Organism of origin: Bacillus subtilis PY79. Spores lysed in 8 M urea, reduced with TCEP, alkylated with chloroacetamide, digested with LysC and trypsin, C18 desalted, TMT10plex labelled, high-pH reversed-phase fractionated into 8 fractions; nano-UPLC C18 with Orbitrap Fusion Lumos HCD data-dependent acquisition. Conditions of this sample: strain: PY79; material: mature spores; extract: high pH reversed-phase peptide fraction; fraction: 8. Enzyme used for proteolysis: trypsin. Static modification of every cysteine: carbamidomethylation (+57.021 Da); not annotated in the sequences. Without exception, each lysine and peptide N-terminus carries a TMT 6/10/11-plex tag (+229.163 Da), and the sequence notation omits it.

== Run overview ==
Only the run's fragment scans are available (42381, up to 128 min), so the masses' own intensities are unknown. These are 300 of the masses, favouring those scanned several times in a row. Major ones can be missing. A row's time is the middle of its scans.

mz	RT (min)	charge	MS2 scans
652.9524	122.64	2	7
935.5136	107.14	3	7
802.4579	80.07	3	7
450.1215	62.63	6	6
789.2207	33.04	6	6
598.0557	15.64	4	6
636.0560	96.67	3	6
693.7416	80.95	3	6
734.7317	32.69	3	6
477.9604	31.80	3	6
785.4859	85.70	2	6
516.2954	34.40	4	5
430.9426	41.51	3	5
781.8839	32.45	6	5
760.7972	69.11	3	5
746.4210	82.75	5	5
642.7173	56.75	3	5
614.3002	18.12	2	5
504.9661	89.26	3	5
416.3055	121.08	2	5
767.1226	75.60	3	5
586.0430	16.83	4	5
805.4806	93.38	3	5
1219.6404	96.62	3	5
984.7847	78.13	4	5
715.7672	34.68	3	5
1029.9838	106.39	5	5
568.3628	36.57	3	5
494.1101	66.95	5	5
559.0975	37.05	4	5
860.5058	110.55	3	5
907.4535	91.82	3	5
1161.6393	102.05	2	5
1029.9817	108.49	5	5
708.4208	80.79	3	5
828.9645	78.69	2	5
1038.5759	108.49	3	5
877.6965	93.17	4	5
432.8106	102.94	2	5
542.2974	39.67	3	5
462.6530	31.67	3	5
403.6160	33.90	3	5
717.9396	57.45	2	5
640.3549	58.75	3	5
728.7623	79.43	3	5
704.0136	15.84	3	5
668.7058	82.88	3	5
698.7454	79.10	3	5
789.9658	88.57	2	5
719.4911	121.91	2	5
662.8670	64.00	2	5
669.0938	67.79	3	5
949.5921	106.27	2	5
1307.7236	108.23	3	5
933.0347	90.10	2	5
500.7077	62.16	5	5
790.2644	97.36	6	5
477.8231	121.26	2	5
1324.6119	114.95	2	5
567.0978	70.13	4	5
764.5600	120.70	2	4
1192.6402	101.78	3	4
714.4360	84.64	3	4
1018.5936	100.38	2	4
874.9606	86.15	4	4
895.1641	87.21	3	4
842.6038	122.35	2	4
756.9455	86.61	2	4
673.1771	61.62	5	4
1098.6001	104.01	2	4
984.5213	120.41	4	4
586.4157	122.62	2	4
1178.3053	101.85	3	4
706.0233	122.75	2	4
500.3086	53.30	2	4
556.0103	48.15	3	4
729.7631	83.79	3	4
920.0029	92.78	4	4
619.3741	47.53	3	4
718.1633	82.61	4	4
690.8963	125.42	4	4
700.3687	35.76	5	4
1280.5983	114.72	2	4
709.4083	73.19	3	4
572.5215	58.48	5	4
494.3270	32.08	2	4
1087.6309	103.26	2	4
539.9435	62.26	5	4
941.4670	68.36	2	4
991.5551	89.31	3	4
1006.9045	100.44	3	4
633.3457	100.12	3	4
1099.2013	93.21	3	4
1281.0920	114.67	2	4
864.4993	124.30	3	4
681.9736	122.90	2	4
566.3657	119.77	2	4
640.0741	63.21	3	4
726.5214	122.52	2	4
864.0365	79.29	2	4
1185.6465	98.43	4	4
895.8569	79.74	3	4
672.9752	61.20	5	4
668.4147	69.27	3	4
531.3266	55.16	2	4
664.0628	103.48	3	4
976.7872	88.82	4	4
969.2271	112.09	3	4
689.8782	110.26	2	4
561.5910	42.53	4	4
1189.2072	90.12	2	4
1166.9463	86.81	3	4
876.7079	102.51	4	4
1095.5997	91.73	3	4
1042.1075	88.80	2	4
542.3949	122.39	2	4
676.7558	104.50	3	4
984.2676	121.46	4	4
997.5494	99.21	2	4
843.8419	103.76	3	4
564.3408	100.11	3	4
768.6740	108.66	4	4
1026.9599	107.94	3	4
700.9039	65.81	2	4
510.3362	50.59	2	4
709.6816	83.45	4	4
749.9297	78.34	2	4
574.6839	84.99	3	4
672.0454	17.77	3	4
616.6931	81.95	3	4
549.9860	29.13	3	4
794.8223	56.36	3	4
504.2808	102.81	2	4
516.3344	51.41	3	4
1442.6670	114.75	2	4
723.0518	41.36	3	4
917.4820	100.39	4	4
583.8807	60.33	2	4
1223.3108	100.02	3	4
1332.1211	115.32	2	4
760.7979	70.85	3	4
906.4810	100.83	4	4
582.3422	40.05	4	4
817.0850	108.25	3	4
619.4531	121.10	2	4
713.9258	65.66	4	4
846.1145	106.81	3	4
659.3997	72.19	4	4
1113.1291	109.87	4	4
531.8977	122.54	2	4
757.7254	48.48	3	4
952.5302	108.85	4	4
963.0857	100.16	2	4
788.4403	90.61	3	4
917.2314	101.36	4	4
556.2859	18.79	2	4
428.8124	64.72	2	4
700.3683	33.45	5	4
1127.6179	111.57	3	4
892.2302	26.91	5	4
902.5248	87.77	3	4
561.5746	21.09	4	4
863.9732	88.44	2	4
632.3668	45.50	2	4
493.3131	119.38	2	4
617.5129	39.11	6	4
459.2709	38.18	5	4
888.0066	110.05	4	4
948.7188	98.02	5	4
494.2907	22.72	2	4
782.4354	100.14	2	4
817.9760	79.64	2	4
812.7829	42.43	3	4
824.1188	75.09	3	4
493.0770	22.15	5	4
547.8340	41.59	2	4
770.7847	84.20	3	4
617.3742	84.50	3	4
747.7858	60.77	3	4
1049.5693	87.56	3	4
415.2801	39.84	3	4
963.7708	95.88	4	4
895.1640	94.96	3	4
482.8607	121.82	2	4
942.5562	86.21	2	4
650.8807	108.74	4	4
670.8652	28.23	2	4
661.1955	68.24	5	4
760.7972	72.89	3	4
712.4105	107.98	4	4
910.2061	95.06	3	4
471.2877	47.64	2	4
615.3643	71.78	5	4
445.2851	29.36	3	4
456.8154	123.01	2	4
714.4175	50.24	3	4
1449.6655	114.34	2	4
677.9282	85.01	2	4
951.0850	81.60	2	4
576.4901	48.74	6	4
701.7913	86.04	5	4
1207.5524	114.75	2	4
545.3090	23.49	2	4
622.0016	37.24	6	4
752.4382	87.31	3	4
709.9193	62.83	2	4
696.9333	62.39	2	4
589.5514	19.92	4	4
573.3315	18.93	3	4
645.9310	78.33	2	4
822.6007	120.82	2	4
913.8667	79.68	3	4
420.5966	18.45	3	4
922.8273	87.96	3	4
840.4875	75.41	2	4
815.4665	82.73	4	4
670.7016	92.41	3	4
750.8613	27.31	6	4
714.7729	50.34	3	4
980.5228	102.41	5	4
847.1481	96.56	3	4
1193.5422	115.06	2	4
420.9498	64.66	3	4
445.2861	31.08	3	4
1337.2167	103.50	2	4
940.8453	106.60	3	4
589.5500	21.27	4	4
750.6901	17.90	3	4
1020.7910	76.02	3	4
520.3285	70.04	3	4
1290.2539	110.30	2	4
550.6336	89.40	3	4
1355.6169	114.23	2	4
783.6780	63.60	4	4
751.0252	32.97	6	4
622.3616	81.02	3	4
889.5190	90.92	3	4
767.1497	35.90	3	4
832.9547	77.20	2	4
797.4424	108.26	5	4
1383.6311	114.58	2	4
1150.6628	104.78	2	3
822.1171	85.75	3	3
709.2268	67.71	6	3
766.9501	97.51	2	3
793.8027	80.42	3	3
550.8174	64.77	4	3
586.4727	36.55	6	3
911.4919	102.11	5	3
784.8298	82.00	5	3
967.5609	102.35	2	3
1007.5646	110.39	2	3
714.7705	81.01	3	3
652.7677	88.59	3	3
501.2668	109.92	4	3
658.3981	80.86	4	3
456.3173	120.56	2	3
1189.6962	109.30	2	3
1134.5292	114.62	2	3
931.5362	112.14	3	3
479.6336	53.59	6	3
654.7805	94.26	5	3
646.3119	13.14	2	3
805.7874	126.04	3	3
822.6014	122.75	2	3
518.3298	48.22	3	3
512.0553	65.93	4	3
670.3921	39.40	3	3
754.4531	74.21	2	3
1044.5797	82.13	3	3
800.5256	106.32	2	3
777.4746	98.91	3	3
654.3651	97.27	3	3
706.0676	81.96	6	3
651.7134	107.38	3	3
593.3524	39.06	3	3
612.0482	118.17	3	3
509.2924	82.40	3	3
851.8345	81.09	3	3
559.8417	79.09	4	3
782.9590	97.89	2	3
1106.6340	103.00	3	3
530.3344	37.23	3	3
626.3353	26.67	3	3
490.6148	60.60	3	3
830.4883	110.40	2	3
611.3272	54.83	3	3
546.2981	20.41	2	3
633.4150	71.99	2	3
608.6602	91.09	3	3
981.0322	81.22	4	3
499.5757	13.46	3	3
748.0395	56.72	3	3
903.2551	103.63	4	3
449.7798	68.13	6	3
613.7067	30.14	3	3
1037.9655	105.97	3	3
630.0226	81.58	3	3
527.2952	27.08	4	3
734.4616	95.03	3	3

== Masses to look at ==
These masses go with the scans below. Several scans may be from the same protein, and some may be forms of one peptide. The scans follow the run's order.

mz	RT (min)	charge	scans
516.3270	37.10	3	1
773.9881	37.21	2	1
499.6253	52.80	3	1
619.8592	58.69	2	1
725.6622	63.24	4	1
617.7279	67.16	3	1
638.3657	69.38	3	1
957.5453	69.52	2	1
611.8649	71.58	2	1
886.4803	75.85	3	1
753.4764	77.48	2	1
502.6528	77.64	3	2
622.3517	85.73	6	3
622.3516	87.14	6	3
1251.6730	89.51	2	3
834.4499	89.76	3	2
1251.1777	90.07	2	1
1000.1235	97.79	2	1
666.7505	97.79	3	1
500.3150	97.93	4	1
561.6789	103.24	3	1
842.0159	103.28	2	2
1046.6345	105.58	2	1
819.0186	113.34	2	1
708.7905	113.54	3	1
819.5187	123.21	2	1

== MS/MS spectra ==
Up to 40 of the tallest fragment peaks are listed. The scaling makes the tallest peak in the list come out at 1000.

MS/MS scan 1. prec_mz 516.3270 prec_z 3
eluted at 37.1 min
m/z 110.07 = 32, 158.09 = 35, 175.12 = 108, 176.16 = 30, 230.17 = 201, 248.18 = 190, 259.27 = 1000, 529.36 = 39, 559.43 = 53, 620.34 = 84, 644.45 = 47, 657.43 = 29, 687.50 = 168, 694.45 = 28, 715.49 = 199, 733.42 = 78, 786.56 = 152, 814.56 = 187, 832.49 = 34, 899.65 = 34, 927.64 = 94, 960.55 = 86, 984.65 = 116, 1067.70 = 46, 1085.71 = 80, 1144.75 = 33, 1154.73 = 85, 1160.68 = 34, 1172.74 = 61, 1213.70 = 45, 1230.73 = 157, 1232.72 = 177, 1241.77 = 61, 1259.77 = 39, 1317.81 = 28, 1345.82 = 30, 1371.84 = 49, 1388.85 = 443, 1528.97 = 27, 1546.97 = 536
Suggested sequence: KGAVIGTSSLR
Conf.: high, 99%
Other possibilities: none in contention
Source protein: Porphobilinogen deaminase (hemC, P16616)
Fragment ions: 1546.97 = p; 230.17 = whole tag; 715.49 = b3; 814.56 = b4; 687.50 = a3; 786.56 = a4; 175.12 = y1; 927.64 = b5; 960.55 = y10; 1154.73 = b8-H2O; 620.34 = y6; 1085.71 = b7; 733.42 = y7; 1172.74 = b8; 1241.77 = b9-H2O; 559.43 = a1; 644.45 = b2; 1067.70 = b7-H2O; 1259.77 = b9; 158.09 = y1-NH3; 899.65 = a5; 832.49 = y8; 1144.75 = a8

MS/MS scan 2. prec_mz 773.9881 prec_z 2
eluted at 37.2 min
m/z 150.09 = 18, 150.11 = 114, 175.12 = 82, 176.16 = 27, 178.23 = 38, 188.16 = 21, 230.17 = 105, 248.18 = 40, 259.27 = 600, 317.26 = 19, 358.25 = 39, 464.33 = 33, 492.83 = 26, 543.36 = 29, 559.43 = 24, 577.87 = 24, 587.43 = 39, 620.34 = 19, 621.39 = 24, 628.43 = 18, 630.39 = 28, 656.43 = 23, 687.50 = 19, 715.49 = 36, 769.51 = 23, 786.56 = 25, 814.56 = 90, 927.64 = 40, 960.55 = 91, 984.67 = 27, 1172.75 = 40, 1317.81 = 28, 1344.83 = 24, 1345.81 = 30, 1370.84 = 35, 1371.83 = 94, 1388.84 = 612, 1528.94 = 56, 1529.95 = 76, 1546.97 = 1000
Same neutral mass as scan 1, at another charge and at about the same time. The peaks in common include scan 1's b3, b4, b5, b8, y1, y6 and y10.
Suggested sequence: KGAVIGTSSLR
Conf.: high, 99%
Other possibilities: none in contention
Source protein: Porphobilinogen deaminase (hemC, P16616)
Fragment ions: 1546.97 = p; 230.17 = whole tag; 960.55 = y10; 814.56 = b4; 175.12 = y1; 927.64 = b5; 1172.75 = b8; 587.43 = b1; 715.49 = b3; 464.33 = b5^2+; 543.36 = b7^2+; 630.39 = b9^2+; 984.67 = b6; 492.83 = b6^2+; 786.56 = a4; 621.39 = b9-H2O^2+; 577.87 = b8-H2O^2+; 559.43 = a1; 687.50 = a3; 620.34 = y6

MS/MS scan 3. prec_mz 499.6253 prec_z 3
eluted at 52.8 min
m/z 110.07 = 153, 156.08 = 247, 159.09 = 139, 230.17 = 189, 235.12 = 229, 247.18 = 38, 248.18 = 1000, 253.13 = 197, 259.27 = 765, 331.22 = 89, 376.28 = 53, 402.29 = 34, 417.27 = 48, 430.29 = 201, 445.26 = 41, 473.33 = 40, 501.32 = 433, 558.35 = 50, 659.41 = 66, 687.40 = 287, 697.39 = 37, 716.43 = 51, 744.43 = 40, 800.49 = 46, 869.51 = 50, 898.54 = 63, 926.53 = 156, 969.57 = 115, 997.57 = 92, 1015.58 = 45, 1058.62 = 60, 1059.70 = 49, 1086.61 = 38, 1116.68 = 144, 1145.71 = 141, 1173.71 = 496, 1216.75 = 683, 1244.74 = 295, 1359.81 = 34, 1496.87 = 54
Suggested sequence: TVAWISGAAHVR
Conf.: medium, 75%
Other possibilities: none in contention
Fragment ions: 501.32 = b3; 687.40 = b4; 430.29 = b2; 230.17 = whole tag; 926.53 = b7-H2O; 110.07 = immonium H; 159.09 = immonium W; 997.57 = b8-H2O; 331.22 = b1; 659.41 = a4; 1058.62 = a9; 869.51 = b6-H2O; 800.49 = b5; 1015.58 = b8; 473.33 = a3; 1086.61 = b9; 402.29 = a2

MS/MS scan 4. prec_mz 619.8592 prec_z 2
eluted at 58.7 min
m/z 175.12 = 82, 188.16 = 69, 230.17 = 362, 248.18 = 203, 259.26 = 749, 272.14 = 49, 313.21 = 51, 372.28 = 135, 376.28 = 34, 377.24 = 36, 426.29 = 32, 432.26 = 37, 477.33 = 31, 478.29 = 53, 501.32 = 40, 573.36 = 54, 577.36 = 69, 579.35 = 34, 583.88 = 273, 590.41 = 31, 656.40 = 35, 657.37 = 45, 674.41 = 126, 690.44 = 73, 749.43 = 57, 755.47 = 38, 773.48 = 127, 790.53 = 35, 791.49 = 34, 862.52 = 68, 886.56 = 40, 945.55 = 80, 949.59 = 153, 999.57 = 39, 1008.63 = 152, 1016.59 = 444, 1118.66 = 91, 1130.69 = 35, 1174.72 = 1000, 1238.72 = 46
Suggested sequence: M(ox)IFTVINR
Conf.: fairly high, 90%
Other possibilities: none in contention
Source protein: Probable spore germination protein GerPD (gerPD, O06718)
Fragment ions: 230.17 = whole tag; 773.48 = b5-CH4SO; 674.41 = b4-CH4SO; 175.12 = y1; 862.52 = y7; 749.43 = y6; 573.36 = b3-CH4SO; 272.14 = y2-NH3; 1238.72 = p; 886.56 = b6-CH4SO; 501.32 = y4; 426.29 = b2-CH4SO

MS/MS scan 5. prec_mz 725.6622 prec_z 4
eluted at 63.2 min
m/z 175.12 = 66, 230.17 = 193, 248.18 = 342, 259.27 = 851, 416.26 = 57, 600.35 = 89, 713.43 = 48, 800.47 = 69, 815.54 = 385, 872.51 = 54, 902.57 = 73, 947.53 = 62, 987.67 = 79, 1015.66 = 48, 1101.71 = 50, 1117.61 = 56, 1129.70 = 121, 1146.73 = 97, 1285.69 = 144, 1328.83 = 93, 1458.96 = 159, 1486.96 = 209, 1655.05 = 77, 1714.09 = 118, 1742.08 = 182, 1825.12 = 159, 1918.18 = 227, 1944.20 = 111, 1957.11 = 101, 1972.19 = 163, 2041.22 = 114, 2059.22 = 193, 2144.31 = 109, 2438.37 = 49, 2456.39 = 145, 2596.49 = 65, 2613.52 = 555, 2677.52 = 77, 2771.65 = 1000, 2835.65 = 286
Suggested sequence: LKDSINKPASM(ox)FSIM(ox)TLQR
Conf.: high, 99%
Other possibilities: none in contention
Source protein: Uncharacterized ATP-dependent helicase YqhH (yqhH, P54509)
Fragment ions: 815.54 = b3; 1486.96 = b7; 230.17 = whole tag; 2059.22 = b13-CH4SO; 1742.08 = b10; 1972.19 = b12-CH4SO; 1458.96 = a7; 1825.12 = b11-CH4SO; 1129.70 = b6; 1714.09 = a10; 600.35 = y5-CH4SO; 987.67 = a5; 1655.05 = b9; 902.57 = b4; 800.47 = y7-CH4SO; 175.12 = y1; 947.53 = y8-CH4SO; 416.26 = y3; 1101.71 = a6; 1015.66 = b5; 713.43 = y6-CH4SO

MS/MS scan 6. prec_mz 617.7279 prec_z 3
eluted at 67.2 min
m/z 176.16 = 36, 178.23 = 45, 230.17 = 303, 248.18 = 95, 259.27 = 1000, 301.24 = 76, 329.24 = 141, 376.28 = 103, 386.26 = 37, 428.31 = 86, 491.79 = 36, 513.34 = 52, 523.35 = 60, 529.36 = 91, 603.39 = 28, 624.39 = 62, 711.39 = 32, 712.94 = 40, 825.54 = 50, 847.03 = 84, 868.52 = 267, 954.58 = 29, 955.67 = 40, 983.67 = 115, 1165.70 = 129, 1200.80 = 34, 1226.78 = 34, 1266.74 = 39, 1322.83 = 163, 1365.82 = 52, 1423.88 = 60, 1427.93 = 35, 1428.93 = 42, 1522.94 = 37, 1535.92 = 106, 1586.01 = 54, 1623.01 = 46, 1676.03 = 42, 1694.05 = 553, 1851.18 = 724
Suggested sequence: VVTPKPFTFK
Conf.: high, 99%
Other possibilities: none in contention
Source protein: Carboxylesterase (est, O32232)
Fragment ions: 1851.18 = p; 230.17 = whole tag; 868.52 = y5; 1322.83 = y7; 329.24 = b1; 983.67 = b5; 376.28 = y1; 529.36 = b3; 428.31 = b2; 301.24 = a1; 624.39 = y3; 1423.88 = y8; 523.35 = y2; 955.67 = a5; 1522.94 = y9

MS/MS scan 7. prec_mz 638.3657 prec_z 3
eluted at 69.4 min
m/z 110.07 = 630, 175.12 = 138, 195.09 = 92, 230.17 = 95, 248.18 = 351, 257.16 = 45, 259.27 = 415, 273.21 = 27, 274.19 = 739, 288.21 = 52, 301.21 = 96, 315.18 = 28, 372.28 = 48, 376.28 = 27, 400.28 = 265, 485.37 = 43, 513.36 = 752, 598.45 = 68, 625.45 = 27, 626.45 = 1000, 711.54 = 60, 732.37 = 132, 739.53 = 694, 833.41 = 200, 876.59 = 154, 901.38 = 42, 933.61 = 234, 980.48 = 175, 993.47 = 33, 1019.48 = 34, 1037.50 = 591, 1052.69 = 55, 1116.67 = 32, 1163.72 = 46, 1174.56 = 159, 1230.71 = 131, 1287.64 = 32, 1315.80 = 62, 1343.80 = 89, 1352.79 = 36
Suggested sequence: AVLLLHGFTGNTADVR
Conf.: high, 99%
Other possibilities: none in contention
Source protein: Carboxylesterase (est, O32232)
Fragment ions: 626.45 = b4; 513.36 = b3; 274.19 = y2; 739.53 = b5; 110.07 = immonium H; 1037.50 = y10; 400.28 = b2; 933.61 = b7; 833.41 = y8; 980.48 = y9; 1174.56 = y11; 876.59 = b6; 175.12 = y1; 732.37 = y7; 301.21 = b1; 230.17 = whole tag; 195.09 = HG internal; 598.45 = a4; 711.54 = a5; 372.28 = a2; 1163.72 = b9-H2O; 257.16 = y2-NH3; 485.37 = a3; 1352.79 = b11; 1287.64 = y12; 273.21 = a1

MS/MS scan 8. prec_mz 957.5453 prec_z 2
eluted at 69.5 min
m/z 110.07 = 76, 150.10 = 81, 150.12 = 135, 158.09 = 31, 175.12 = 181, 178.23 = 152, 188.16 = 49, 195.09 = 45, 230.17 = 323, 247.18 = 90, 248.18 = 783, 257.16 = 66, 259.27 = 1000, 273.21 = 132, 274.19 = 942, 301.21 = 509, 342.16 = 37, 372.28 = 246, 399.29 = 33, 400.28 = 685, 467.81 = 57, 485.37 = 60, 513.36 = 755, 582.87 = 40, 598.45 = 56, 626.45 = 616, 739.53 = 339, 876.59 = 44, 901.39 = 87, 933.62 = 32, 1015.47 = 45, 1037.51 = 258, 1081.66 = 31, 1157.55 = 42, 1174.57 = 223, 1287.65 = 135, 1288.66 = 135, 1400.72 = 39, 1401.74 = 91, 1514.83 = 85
Suggested sequence: AVLLLHGFTGNTADVR via the M+1 peak
Conf.: high, 99%
Other possibilities: none in contention
Source protein: Carboxylesterase (est, O32232)
Fragment ions: 274.19 = y2; 513.36 = b3; 400.28 = b2; 626.45 = b4; 301.21 = b1; 739.53 = b5; 230.17 = whole tag; 1037.51 = y10; 372.28 = a2; 1174.57 = y11; 175.12 = y1; 1287.65 = y12; 1288.66 = y12 isotope; 273.21 = a1; 1401.74 = y13 isotope; 110.07 = immonium H; 257.16 = y2-NH3; 485.37 = a3; 598.45 = a4; 195.09 = HG internal; 876.59 = b6; 1157.55 = y11-NH3; 1400.72 = y13; 342.16 = HGF internal; 933.62 = b7; 158.09 = y1-NH3

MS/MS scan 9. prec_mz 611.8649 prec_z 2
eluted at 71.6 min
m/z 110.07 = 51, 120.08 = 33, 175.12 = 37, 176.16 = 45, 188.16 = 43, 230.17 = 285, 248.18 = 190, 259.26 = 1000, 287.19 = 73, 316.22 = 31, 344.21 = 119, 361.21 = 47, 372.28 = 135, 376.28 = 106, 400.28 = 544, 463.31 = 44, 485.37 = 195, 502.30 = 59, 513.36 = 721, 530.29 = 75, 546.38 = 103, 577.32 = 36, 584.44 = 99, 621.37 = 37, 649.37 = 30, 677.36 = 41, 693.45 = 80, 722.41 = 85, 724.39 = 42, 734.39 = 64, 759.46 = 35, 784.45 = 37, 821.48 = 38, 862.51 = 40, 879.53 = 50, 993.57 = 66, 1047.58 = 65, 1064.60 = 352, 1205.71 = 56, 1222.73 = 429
Suggested sequence: MIFTVINR
Conf.: fairly high, 90%
Other possibilities: none in contention
Source protein: Probable spore germination protein GerPD (gerPD, O06718)
Fragment ions: 230.17 = whole tag; 722.41 = b4; 361.21 = b1; 862.51 = y7; 821.48 = b5; 175.12 = y1; 621.37 = b3; 120.08 = immonium F

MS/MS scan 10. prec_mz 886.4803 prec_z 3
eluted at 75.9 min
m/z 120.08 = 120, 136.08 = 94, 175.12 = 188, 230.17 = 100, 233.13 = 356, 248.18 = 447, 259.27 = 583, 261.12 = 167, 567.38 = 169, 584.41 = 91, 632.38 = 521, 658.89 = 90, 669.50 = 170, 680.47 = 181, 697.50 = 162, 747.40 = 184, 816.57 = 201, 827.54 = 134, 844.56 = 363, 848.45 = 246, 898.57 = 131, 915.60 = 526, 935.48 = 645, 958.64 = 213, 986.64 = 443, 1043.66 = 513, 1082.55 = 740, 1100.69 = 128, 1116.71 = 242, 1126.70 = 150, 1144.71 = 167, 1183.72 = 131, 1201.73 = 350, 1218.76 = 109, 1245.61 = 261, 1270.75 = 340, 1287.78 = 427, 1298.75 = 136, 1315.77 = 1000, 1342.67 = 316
Suggested sequence: RVVIFAAGTGNPYFSTDTTAALR
Conf.: high, 99%
Other possibilities: none in contention
Source protein: Uridylate kinase (pyrH, O31749)
Fragment ions: 1315.77 = b11; 1082.55 = y10; 935.48 = y9; 915.60 = b6; 632.38 = y6; 1043.66 = b8; 986.64 = b7; 1287.78 = a11; 844.56 = b5; 233.13 = PY-CO internal; 1201.73 = b10; 1342.67 = y12; 1245.61 = y11; 848.45 = y8; 1116.71 = a9; 958.64 = a7; 816.57 = a5; 175.12 = y1; 747.40 = y7; 680.47 = b4-NH3; 669.50 = a4; 567.38 = b3-NH3; 261.12 = PY internal; 1144.71 = b9; 697.50 = b4; 1126.70 = b9-H2O; 1298.75 = b11-NH3; 827.54 = b5-NH3; 898.57 = b6-NH3; 1183.72 = b10-H2O; 120.08 = immonium F; 230.17 = whole tag; 136.08 = immonium Y; 584.41 = b3

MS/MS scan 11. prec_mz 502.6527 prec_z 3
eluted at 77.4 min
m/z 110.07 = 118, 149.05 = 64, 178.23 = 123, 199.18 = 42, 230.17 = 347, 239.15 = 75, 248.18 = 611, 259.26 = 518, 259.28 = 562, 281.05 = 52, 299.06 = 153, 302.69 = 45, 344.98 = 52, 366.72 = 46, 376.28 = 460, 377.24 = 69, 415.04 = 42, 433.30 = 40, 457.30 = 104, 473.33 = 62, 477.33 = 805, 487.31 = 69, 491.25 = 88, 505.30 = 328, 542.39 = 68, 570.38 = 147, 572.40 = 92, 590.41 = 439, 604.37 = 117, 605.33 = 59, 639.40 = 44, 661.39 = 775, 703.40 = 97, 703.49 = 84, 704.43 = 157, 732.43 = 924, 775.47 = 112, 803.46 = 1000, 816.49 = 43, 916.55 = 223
Suggested sequence: FQVGAALLTK
Conf.: high, 99%
Other possibilities: none in contention
Source protein: Cytidine deaminase (cdd, P19079)
Fragment ions: 803.46 = b6; 732.43 = b5; 477.33 = y2; 661.39 = b4; 376.28 = y1; 590.41 = y3; 230.17 = whole tag; 505.30 = b2; 916.55 = b7; 704.43 = a5; 604.37 = b3; 775.47 = a6; 572.40 = y3-H2O; 703.49 = y4; 377.24 = b1

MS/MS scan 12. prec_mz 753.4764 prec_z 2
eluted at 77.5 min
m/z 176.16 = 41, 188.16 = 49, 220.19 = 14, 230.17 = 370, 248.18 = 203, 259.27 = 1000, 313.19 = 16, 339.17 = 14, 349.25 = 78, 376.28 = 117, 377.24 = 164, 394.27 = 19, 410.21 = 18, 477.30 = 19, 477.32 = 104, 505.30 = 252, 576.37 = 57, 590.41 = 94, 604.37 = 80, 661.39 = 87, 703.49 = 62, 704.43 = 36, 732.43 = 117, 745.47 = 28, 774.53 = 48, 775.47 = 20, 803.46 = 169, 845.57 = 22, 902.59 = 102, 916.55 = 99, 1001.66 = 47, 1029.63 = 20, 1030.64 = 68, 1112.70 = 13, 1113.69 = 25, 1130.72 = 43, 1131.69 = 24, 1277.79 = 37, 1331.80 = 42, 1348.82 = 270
Same neutral mass as scan 11, in a different charge state and at about the same time. Recurring here: scan 11's b4, b5, b6, b7, y1, y2, y3 and y4.
Suggested sequence: FQVGAALLTK
Conf.: high, 99%
Other possibilities: none in contention
Source protein: Cytidine deaminase (cdd, P19079)
Fragment ions: 230.17 = whole tag; 505.30 = b2; 803.46 = b6; 377.24 = b1; 376.28 = y1; 732.43 = b5; 477.32 = y2; 902.59 = y7; 916.55 = b7; 590.41 = y3; 661.39 = b4; 604.37 = b3; 349.25 = a1; 703.49 = y4; 576.37 = a3; 774.53 = y5; 1001.66 = y8; 704.43 = a5; 845.57 = y6; 1029.63 = b8; 775.47 = a6; 477.30 = a2; 313.19 = GAAL internal; 1112.70 = y9-NH3

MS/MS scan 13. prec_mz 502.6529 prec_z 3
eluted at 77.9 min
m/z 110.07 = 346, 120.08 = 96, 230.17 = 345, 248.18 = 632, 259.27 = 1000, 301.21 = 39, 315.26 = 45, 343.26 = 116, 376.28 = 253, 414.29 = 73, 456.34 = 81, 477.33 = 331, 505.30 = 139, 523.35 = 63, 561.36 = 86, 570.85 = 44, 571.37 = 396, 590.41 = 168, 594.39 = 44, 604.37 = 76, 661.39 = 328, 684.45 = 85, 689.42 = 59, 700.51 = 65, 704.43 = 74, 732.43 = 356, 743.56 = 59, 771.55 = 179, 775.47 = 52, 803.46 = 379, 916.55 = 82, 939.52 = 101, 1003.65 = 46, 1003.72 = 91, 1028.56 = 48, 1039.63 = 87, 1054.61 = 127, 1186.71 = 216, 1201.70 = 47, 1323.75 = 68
Same precursor as scan 11. The peaks in common include scan 11's b3, b4, b5, b6, b7, y1, y2 and y3.
Suggested sequence: FQVGAALLTK
Conf.: high, 99%
Other possibilities: none in contention
Source protein: Cytidine deaminase (cdd, P19079)
Fragment ions: 803.46 = b6; 732.43 = b5; 230.17 = whole tag; 477.33 = y2; 661.39 = b4; 376.28 = y1; 590.41 = y3; 505.30 = b2; 120.08 = immonium F; 916.55 = b7; 604.37 = b3; 704.43 = a5; 775.47 = a6

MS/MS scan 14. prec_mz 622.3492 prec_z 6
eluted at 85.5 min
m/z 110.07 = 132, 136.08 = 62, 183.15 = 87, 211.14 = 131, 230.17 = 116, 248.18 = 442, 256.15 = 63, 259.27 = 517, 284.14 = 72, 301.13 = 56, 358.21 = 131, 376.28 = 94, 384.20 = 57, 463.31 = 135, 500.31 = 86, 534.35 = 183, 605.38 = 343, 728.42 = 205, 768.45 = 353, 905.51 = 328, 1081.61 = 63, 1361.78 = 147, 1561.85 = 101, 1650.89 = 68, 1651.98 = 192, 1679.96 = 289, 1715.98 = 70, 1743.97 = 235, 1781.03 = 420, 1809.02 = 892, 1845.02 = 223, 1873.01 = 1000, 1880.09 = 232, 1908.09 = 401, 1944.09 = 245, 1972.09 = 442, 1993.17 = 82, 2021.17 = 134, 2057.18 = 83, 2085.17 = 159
Suggested sequence: EKQAP(ox)AIDEDTISVLIDRINQVTQNSK
Conf.: very low, 30%
Other possibilities: none in contention
Source protein: Uncharacterized ATP-dependent helicase YqhH (yqhH, P54509), if the peptide is right
Fragment ions: 1873.01 = b13; 1972.09 = b14; 905.51 = y6; 1944.09 = y15; 2085.17 = b15; 463.31 = y2; 230.17 = whole tag; 376.28 = y1; 2057.18 = y16

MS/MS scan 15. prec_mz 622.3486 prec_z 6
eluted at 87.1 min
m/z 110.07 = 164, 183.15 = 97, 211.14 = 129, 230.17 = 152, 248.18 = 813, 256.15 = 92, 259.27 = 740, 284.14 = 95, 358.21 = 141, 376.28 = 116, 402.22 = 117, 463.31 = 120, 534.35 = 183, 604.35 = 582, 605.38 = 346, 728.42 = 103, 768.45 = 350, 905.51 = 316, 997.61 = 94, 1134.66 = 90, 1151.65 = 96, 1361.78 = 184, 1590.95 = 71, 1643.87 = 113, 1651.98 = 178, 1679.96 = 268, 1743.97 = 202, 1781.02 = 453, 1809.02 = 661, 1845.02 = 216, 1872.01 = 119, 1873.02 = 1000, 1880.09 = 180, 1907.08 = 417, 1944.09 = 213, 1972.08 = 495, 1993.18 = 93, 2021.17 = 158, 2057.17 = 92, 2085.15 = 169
Suggested sequence: EKQAP(ox)AIDEDTISVLIDRINQVTQNSK
Conf.: very low, 30%
Other possibilities: SMMMQKAMKNTNLPLAFETVIGAGTK (very low, 20%)
Source protein: Uncharacterized ATP-dependent helicase YqhH (yqhH, P54509), if the peptide is right
Fragment ions (top candidate): 1873.02 = b13; 1972.08 = b14; 905.51 = y6; 1944.09 = y15; 2085.15 = b15; 230.17 = whole tag; 463.31 = y2; 376.28 = y1; 2057.17 = y16

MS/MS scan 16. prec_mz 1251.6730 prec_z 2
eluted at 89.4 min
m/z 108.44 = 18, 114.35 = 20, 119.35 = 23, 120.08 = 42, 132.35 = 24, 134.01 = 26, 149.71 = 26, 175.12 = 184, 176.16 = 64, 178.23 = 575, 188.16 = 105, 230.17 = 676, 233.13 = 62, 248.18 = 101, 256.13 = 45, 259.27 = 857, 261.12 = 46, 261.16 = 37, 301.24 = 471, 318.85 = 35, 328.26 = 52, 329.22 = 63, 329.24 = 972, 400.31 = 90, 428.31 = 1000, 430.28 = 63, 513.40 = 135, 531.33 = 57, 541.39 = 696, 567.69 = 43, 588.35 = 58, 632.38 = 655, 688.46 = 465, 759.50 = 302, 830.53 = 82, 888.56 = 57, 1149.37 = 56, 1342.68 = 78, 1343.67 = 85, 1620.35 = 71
Suggested sequence: VVIFAAGTGNPYFSTDTTAALR via the M+1 peak
Conf.: high, 98%
Other possibilities: none in contention
Source protein: Uridylate kinase (pyrH, O31749)
Fragment ions: 428.31 = b2; 329.24 = b1; 541.39 = b3; 230.17 = whole tag; 632.38 = y6; 301.24 = a1; 688.46 = b4; 759.50 = b5; 175.12 = y1; 513.40 = a3; 400.31 = a2; 1343.67 = y12 isotope; 830.53 = b6; 1342.68 = y12; 430.28 = y4; 233.13 = PY-CO internal; 531.33 = y5; 261.12 = PY internal; 120.08 = immonium F; 261.16 = IF internal

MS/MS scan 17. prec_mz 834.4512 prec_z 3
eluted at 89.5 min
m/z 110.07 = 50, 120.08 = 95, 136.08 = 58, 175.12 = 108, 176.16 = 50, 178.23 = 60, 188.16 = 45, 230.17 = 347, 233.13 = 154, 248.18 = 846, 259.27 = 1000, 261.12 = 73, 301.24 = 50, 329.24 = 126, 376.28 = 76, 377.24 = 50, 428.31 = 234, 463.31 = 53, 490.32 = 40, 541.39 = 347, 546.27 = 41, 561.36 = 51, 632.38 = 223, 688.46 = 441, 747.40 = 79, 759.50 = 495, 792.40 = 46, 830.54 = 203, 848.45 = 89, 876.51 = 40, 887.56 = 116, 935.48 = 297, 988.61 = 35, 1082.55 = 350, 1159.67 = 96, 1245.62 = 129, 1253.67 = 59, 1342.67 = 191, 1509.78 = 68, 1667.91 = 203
Relative to scan 10, the neutral mass is about 156.09 Da lighter. The peaks in common include scan 10's y1, y6, y7, y8, y9, y10, y11 and y12. Shifted by that mass: scan 10's b5 to 688.46 (b4 here), b6 to 759.50 (b5 here), b7 to 830.54 (b6 here), b8 to 887.56 (b7 here), b9 to 988.61 (b8 here).
Suggested sequence: VVIFAAGTGNPYFSTDTTAALR
Conf.: fairly high, 90%
Other possibilities: none in contention
Source protein: Uridylate kinase (pyrH, O31749)
Fragment ions: 759.50 = b5; 688.46 = b4; 1082.55 = y10; 230.17 = whole tag; 541.39 = b3; 935.48 = y9; 428.31 = b2; 632.38 = y6; 830.54 = b6; 1342.67 = y12; 233.13 = PY-CO internal; 1245.62 = y11; 329.24 = b1; 887.56 = b7; 175.12 = y1; 1159.67 = b10; 120.08 = immonium F; 848.45 = y8; 747.40 = y7; 261.12 = PY internal; 136.08 = immonium Y; 301.24 = a1; 988.61 = b8

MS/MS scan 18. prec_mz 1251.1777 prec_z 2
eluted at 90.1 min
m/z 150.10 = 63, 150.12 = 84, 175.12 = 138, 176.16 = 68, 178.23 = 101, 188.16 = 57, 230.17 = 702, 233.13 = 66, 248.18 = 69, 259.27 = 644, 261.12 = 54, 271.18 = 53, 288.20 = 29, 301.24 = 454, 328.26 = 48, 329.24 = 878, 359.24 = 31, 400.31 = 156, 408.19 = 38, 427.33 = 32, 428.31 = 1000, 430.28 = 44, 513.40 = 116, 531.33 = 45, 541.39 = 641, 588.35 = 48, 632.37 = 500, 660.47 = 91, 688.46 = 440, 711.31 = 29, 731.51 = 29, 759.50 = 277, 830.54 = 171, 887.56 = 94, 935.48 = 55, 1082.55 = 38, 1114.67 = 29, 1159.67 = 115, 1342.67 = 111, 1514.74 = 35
Same neutral mass as scan 17, at another charge. Shared peaks include that scan's b6, b7, b10, y1, y6, y9, y10 and y12.
Suggested sequence: VVIFAAGTGNPYFSTDTTAALR
Conf.: fairly high, 90%
Other possibilities: none in contention
Source protein: Uridylate kinase (pyrH, O31749)
Fragment ions: 428.31 = b2; 329.24 = b1; 230.17 = whole tag; 541.39 = b3; 632.37 = y6; 301.24 = a1; 688.46 = b4; 759.50 = b5; 830.54 = b6; 400.31 = a2; 175.12 = y1; 513.40 = a3; 1159.67 = b10; 1342.67 = y12; 887.56 = b7; 660.47 = a4; 233.13 = PY-CO internal; 935.48 = y9; 261.12 = PY internal; 271.18 = y2-NH3; 531.33 = y5; 430.28 = y4; 408.19 = PYF internal; 1082.55 = y10; 359.24 = y3; 288.20 = y2; 731.51 = a5; 711.31 = PYFSTD internal

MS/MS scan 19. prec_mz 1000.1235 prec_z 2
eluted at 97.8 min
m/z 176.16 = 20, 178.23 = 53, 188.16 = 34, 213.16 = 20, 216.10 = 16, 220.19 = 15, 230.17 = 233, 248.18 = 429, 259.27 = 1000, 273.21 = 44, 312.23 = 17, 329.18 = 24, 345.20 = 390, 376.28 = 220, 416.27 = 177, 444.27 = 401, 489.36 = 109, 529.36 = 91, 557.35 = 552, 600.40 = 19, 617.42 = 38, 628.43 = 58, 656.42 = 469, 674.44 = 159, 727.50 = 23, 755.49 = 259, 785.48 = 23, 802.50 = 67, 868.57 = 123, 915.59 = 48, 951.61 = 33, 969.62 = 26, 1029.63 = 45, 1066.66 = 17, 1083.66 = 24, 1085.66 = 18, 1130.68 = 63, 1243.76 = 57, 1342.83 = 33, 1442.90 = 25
Suggested sequence: DVIVVLTNLQGQIK via the M+1 peak
Conf.: high, 99%
Other possibilities: none in contention
Source protein: Cytidine deaminase (cdd, P19079)
Fragment ions: 557.35 = b3; 656.42 = b4; 444.27 = b2; 345.20 = b1; 755.49 = b5; 230.17 = whole tag; 376.28 = y1; 416.27 = a2; 674.44 = y4; 868.57 = b6; 489.36 = y2; 529.36 = a3; 802.50 = y5; 1130.68 = y8; 628.43 = a4; 1243.76 = y9; 915.59 = y6; 1029.63 = y7; 617.42 = y3; 1342.83 = y10; 951.61 = b7-H2O; 969.62 = b7; 329.18 = LTN internal; 1083.66 = b8; 785.48 = y5-NH3; 727.50 = a5; 213.16 = VI internal; 600.40 = y3-NH3; 312.23 = VIV internal; 216.10 = TN internal

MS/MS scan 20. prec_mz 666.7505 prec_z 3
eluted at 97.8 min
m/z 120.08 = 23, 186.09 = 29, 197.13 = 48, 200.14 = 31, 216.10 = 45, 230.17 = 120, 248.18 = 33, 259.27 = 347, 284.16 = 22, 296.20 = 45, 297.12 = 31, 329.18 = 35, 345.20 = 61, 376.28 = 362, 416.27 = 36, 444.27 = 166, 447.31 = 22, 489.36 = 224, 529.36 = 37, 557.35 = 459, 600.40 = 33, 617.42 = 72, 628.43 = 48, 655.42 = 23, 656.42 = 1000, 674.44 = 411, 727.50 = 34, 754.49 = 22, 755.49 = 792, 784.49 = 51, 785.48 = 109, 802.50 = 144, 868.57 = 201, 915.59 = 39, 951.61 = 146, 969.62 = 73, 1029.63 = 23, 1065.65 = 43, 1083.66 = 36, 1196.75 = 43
Suggested sequence: DVIVVLTNLQGQIK
Conf.: high, 99%
Other possibilities: none in contention
Source protein: Cytidine deaminase (cdd, P19079)
Fragment ions: 656.42 = b4; 755.49 = b5; 557.35 = b3; 674.44 = y4; 376.28 = y1; 489.36 = y2; 868.57 = b6; 444.27 = b2; 951.61 = b7-H2O; 802.50 = y5; 230.17 = whole tag; 785.48 = y5-NH3; 969.62 = b7; 617.42 = y3; 345.20 = b1; 628.43 = a4; 216.10 = TN internal; 1065.65 = b8-H2O; 1196.75 = b9; 915.59 = y6; 529.36 = a3; 1083.66 = b8; 416.27 = a2; 329.18 = LTN internal; 727.50 = a5; 600.40 = y3-NH3; 186.09 = QG internal; 1029.63 = y7

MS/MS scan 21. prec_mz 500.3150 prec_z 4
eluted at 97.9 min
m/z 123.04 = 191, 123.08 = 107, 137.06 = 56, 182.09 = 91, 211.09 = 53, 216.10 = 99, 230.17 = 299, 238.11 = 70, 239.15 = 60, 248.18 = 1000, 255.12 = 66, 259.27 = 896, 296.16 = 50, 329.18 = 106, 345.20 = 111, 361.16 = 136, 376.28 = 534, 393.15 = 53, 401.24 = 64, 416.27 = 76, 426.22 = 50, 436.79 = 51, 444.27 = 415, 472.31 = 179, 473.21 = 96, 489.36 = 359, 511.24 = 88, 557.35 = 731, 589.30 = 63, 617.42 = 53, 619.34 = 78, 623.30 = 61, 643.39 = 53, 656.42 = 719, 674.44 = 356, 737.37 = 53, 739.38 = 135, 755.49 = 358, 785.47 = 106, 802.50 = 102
Same neutral mass as scan 20, in a different charge state and at about the same time. Shared peaks include that scan's b3, b4, b5, y1, y2, y3, y4 and y5.
Suggested sequence: DVIVVLTNLQGQIK
Conf.: high, 99%
Other possibilities: none in contention
Source protein: Cytidine deaminase (cdd, P19079)
Fragment ions: 557.35 = b3; 656.42 = b4; 376.28 = y1; 444.27 = b2; 489.36 = y2; 755.49 = b5; 674.44 = y4; 230.17 = whole tag; 345.20 = b1; 785.47 = y5-NH3; 329.18 = LTN internal; 802.50 = y5; 216.10 = TN internal; 416.27 = a2; 617.42 = y3

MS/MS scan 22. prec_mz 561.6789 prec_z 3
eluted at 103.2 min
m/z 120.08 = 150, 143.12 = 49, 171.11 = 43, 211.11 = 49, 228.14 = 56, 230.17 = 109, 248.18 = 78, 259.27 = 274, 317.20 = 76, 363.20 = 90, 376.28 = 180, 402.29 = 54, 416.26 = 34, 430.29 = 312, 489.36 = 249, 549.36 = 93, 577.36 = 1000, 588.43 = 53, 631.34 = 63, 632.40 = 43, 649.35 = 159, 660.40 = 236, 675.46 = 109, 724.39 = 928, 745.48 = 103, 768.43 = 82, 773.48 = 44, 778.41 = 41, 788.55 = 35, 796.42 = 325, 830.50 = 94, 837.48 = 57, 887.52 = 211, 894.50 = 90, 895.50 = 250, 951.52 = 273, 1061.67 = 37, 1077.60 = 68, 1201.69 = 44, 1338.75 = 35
Suggested sequence: QFGSFVLSVLK
Conf.: high, 99%
Other possibilities: none in contention
Source protein: Uncharacterized protein YvbI (yvbI, O32246)
Fragment ions: 796.42 = b5; 895.50 = b6; 489.36 = y2; 376.28 = y1; 649.35 = b4; 120.08 = immonium F; 675.46 = y4; 230.17 = whole tag; 768.43 = a5; 1077.60 = b8-H2O; 631.34 = b4-H2O; 588.43 = y3; 778.41 = b5-H2O; 788.55 = y5

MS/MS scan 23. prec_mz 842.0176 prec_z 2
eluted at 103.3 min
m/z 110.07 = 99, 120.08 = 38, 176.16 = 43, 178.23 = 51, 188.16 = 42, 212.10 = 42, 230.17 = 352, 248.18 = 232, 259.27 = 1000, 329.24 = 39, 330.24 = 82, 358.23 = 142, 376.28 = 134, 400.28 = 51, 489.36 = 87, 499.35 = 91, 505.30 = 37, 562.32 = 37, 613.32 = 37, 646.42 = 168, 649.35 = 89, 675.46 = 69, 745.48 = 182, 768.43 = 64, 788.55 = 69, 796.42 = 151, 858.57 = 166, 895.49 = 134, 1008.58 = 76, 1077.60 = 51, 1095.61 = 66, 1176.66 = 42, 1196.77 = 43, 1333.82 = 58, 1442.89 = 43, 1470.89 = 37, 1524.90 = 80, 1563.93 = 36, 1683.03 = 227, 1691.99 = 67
The same neutral mass as scan 22, at another charge and at about the same time. Recurring here: scan 22's b4, b5, b6, y1, y2, y4 and y5.
Suggested sequence: QFGSFVLSVLK
Conf.: high, 99%
Other possibilities: none in contention
Source protein: Uncharacterized protein YvbI (yvbI, O32246)
Fragment ions: 230.17 = whole tag; 1683.03 = p; 796.42 = b5; 358.23 = b1; 895.49 = b6; 376.28 = y1; 649.35 = b4; 489.36 = y2; 330.24 = a1; 1008.58 = b7; 788.55 = y5; 675.46 = y4; 1095.61 = b8; 768.43 = a5; 1077.60 = b8-H2O; 1176.66 = b9-H2O; 120.08 = immonium F; 562.32 = b3; 505.30 = b2

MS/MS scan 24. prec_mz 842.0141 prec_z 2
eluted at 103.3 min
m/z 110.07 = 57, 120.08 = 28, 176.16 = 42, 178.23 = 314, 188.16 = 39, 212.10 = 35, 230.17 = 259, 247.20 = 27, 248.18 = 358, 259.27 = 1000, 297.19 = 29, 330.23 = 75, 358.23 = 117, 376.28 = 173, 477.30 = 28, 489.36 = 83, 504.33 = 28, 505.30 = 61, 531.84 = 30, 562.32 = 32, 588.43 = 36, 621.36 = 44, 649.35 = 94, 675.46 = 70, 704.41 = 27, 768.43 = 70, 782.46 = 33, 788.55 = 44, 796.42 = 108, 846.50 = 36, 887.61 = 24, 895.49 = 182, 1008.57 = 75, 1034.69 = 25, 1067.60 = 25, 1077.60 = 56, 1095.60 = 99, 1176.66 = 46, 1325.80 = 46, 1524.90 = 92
The same neutral mass as scan 22, at another charge and at about the same time. Shared peaks include that scan's b4, b5, b6, y1, y2, y3, y4 and y5.
Suggested sequence: QFGSFVLSVLK
Conf.: high, 99%
Other possibilities: none in contention
Source protein: Uncharacterized protein YvbI (yvbI, O32246)
Fragment ions: 230.17 = whole tag; 895.49 = b6; 376.28 = y1; 358.23 = b1; 796.42 = b5; 1095.60 = b8; 649.35 = b4; 489.36 = y2; 330.23 = a1; 1008.57 = b7; 768.43 = a5; 675.46 = y4; 505.30 = b2; 1077.60 = b8-H2O; 1176.66 = b9-H2O; 1325.80 = y10; 621.36 = a4; 788.55 = y5; 588.43 = y3; 562.32 = b3; 120.08 = immonium F; 477.30 = a2; 1034.69 = y7; 887.61 = y6

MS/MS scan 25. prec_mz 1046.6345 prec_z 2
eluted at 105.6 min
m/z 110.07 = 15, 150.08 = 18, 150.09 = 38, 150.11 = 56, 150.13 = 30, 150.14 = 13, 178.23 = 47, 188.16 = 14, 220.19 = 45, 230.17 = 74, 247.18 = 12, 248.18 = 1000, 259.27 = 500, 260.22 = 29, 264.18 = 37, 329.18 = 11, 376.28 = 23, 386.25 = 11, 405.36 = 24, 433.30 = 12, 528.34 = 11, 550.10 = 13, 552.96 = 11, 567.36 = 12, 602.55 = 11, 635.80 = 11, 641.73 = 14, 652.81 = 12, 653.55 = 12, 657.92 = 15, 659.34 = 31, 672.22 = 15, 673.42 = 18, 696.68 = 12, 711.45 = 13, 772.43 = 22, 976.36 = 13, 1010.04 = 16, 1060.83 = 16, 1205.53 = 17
Suggested sequence: no peptide assigned

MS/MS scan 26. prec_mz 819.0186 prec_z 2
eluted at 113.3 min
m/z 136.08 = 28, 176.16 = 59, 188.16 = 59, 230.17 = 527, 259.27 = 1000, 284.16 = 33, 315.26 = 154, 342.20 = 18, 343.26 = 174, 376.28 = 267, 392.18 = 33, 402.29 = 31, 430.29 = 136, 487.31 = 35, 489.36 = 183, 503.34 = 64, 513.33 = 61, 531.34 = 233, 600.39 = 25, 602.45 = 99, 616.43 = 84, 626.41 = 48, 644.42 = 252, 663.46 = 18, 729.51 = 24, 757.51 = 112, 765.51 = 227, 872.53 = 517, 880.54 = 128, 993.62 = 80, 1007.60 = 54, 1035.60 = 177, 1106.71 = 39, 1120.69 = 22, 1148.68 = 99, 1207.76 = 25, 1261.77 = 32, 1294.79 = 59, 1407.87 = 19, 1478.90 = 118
Suggested sequence: LSTLIDYLLK
Conf.: high, 99%
Other possibilities: none in contention
Source protein: 4-hydroxy-tetrahydrodipicolinate synthase (dapA, Q04796)
Fragment ions: 230.17 = whole tag; 872.53 = b6; 376.28 = y1; 644.42 = b4; 531.34 = b3; 765.51 = y4; 489.36 = y2; 1035.60 = b7; 343.26 = b1; 315.26 = a1; 430.29 = b2; 880.54 = y5; 757.51 = b5; 1148.68 = b8; 602.45 = y3; 616.43 = a4; 993.62 = y6; 503.34 = a3; 513.33 = b3-H2O; 1294.79 = y9; 1007.60 = a7; 626.41 = b4-H2O; 1106.71 = y7; 392.18 = IDY internal; 1261.77 = b9; 402.29 = a2; 136.08 = immonium Y; 1207.76 = y8; 729.51 = a5; 1120.69 = a8; 342.20 = LID internal

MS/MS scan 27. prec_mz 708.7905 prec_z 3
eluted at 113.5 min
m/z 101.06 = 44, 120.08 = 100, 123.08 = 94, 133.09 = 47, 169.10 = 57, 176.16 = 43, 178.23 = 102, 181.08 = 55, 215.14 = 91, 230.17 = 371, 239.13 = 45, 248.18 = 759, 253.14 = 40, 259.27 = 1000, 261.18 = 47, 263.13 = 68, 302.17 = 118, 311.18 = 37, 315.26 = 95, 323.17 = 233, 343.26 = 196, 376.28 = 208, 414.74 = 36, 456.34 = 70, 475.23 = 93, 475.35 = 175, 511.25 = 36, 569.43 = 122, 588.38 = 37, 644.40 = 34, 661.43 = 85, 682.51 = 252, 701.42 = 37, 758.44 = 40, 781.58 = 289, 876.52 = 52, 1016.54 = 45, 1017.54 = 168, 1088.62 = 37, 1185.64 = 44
Suggested sequence: ILILVPASLVSQWVK
Conf.: high, 99%
Other possibilities: none in contention
Source protein: Uncharacterized ATP-dependent helicase YqhH (yqhH, P54509)
Fragment ions: 230.17 = whole tag; 781.58 = b5; 682.51 = b4; 376.28 = y1; 343.26 = b1; 475.35 = y2; 569.43 = b3; 315.26 = a1; 661.43 = y3; 456.34 = b2; 876.52 = y5; 644.40 = y3-NH3

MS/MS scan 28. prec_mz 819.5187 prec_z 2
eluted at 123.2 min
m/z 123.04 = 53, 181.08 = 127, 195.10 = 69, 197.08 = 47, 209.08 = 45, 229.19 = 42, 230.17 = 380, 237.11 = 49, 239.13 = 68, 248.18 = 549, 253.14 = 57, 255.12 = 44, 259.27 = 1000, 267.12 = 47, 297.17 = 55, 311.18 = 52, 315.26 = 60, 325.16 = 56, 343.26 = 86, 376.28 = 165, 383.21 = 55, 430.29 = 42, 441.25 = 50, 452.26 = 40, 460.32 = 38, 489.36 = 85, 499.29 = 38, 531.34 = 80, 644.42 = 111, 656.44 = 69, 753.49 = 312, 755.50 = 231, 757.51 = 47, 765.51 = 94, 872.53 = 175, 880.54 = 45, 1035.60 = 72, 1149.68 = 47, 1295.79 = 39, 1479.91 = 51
Suggested sequence: LSTLIDYLLK via the M+1 peak
Conf.: high, 99%
Other possibilities: none in contention
Source protein: 4-hydroxy-tetrahydrodipicolinate synthase (dapA, Q04796)
Fragment ions: 230.17 = whole tag; 872.53 = b6; 376.28 = y1; 644.42 = b4; 765.51 = y4; 343.26 = b1; 489.36 = y2; 531.34 = b3; 1035.60 = b7; 315.26 = a1; 757.51 = b5; 880.54 = y5; 430.29 = b2

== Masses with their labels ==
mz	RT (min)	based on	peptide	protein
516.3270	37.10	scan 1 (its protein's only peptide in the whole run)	KGAVIGTSSLR	hemC (rests on one peptide)
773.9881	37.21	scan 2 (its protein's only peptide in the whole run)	KGAVIGTSSLR	hemC (rests on one peptide)
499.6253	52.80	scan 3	TVAWISGAAHVR (uncertain)	-
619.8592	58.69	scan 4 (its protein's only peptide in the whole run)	M(ox)IFTVINR	gerPD (rests on one peptide)
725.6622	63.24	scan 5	LKDSINKPASM(ox)FSIM(ox)TLQR	yqhH
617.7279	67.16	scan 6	VVTPKPFTFK	est
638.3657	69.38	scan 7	AVLLLHGFTGNTADVR	est
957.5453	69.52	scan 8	AVLLLHGFTGNTADVR via the M+1 peak	est
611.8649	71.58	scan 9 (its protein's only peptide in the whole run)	MIFTVINR	gerPD (rests on one peptide)
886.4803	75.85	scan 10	RVVIFAAGTGNPYFSTDTTAALR	pyrH
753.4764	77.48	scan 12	FQVGAALLTK	cdd
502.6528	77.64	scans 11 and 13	FQVGAALLTK	cdd
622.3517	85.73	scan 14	EKQAP(ox)AIDEDTISVLIDRINQVTQNSK (only a guess)	yqhH, if the peptide is right
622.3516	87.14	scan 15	EKQAP(ox)AIDEDTISVLIDRINQVTQNSK (only a guess)	yqhH, if the peptide is right
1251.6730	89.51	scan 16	VVIFAAGTGNPYFSTDTTAALR via the M+1 peak	pyrH
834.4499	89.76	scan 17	VVIFAAGTGNPYFSTDTTAALR	pyrH
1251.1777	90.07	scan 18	VVIFAAGTGNPYFSTDTTAALR	pyrH
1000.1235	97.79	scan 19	DVIVVLTNLQGQIK via the M+1 peak	cdd
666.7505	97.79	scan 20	DVIVVLTNLQGQIK	cdd
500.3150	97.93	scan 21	DVIVVLTNLQGQIK	cdd
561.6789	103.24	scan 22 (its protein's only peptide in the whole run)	QFGSFVLSVLK	yvbI (rests on one peptide)
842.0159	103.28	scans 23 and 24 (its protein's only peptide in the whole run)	QFGSFVLSVLK	yvbI (rests on one peptide)
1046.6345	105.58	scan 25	unknown	-
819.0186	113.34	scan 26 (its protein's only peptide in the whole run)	LSTLIDYLLK	dapA (rests on one peptide)
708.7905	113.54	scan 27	ILILVPASLVSQWVK	yqhH
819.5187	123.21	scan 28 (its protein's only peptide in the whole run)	LSTLIDYLLK via the M+1 peak	dapA (rests on one peptide)

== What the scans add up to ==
- Scans 5 and 27: 2 peptides of Uncharacterized ATP-dependent helicase YqhH (yqhH, P54509). These scans cover residues 109-123 and 295-313 of its 557 residues. Scans 14 and 15 may belong here too.
- Scans 6, 7 and 8: 2 peptides of Carboxylesterase (est, O32232). These scans cover residues 3-12 and 17-32 of its 246 residues.
- Scans 10, 16, 17 and 18: 2 peptides of Uridylate kinase (pyrH, O31749). These scans cover residues 127-149 of its 240 residues.
- Scans 11, 12, 13, 19, 20 and 21: 2 peptides of Cytidine deaminase (cdd, P19079). These scans cover residues 24-33 and 100-113 of its 136 residues.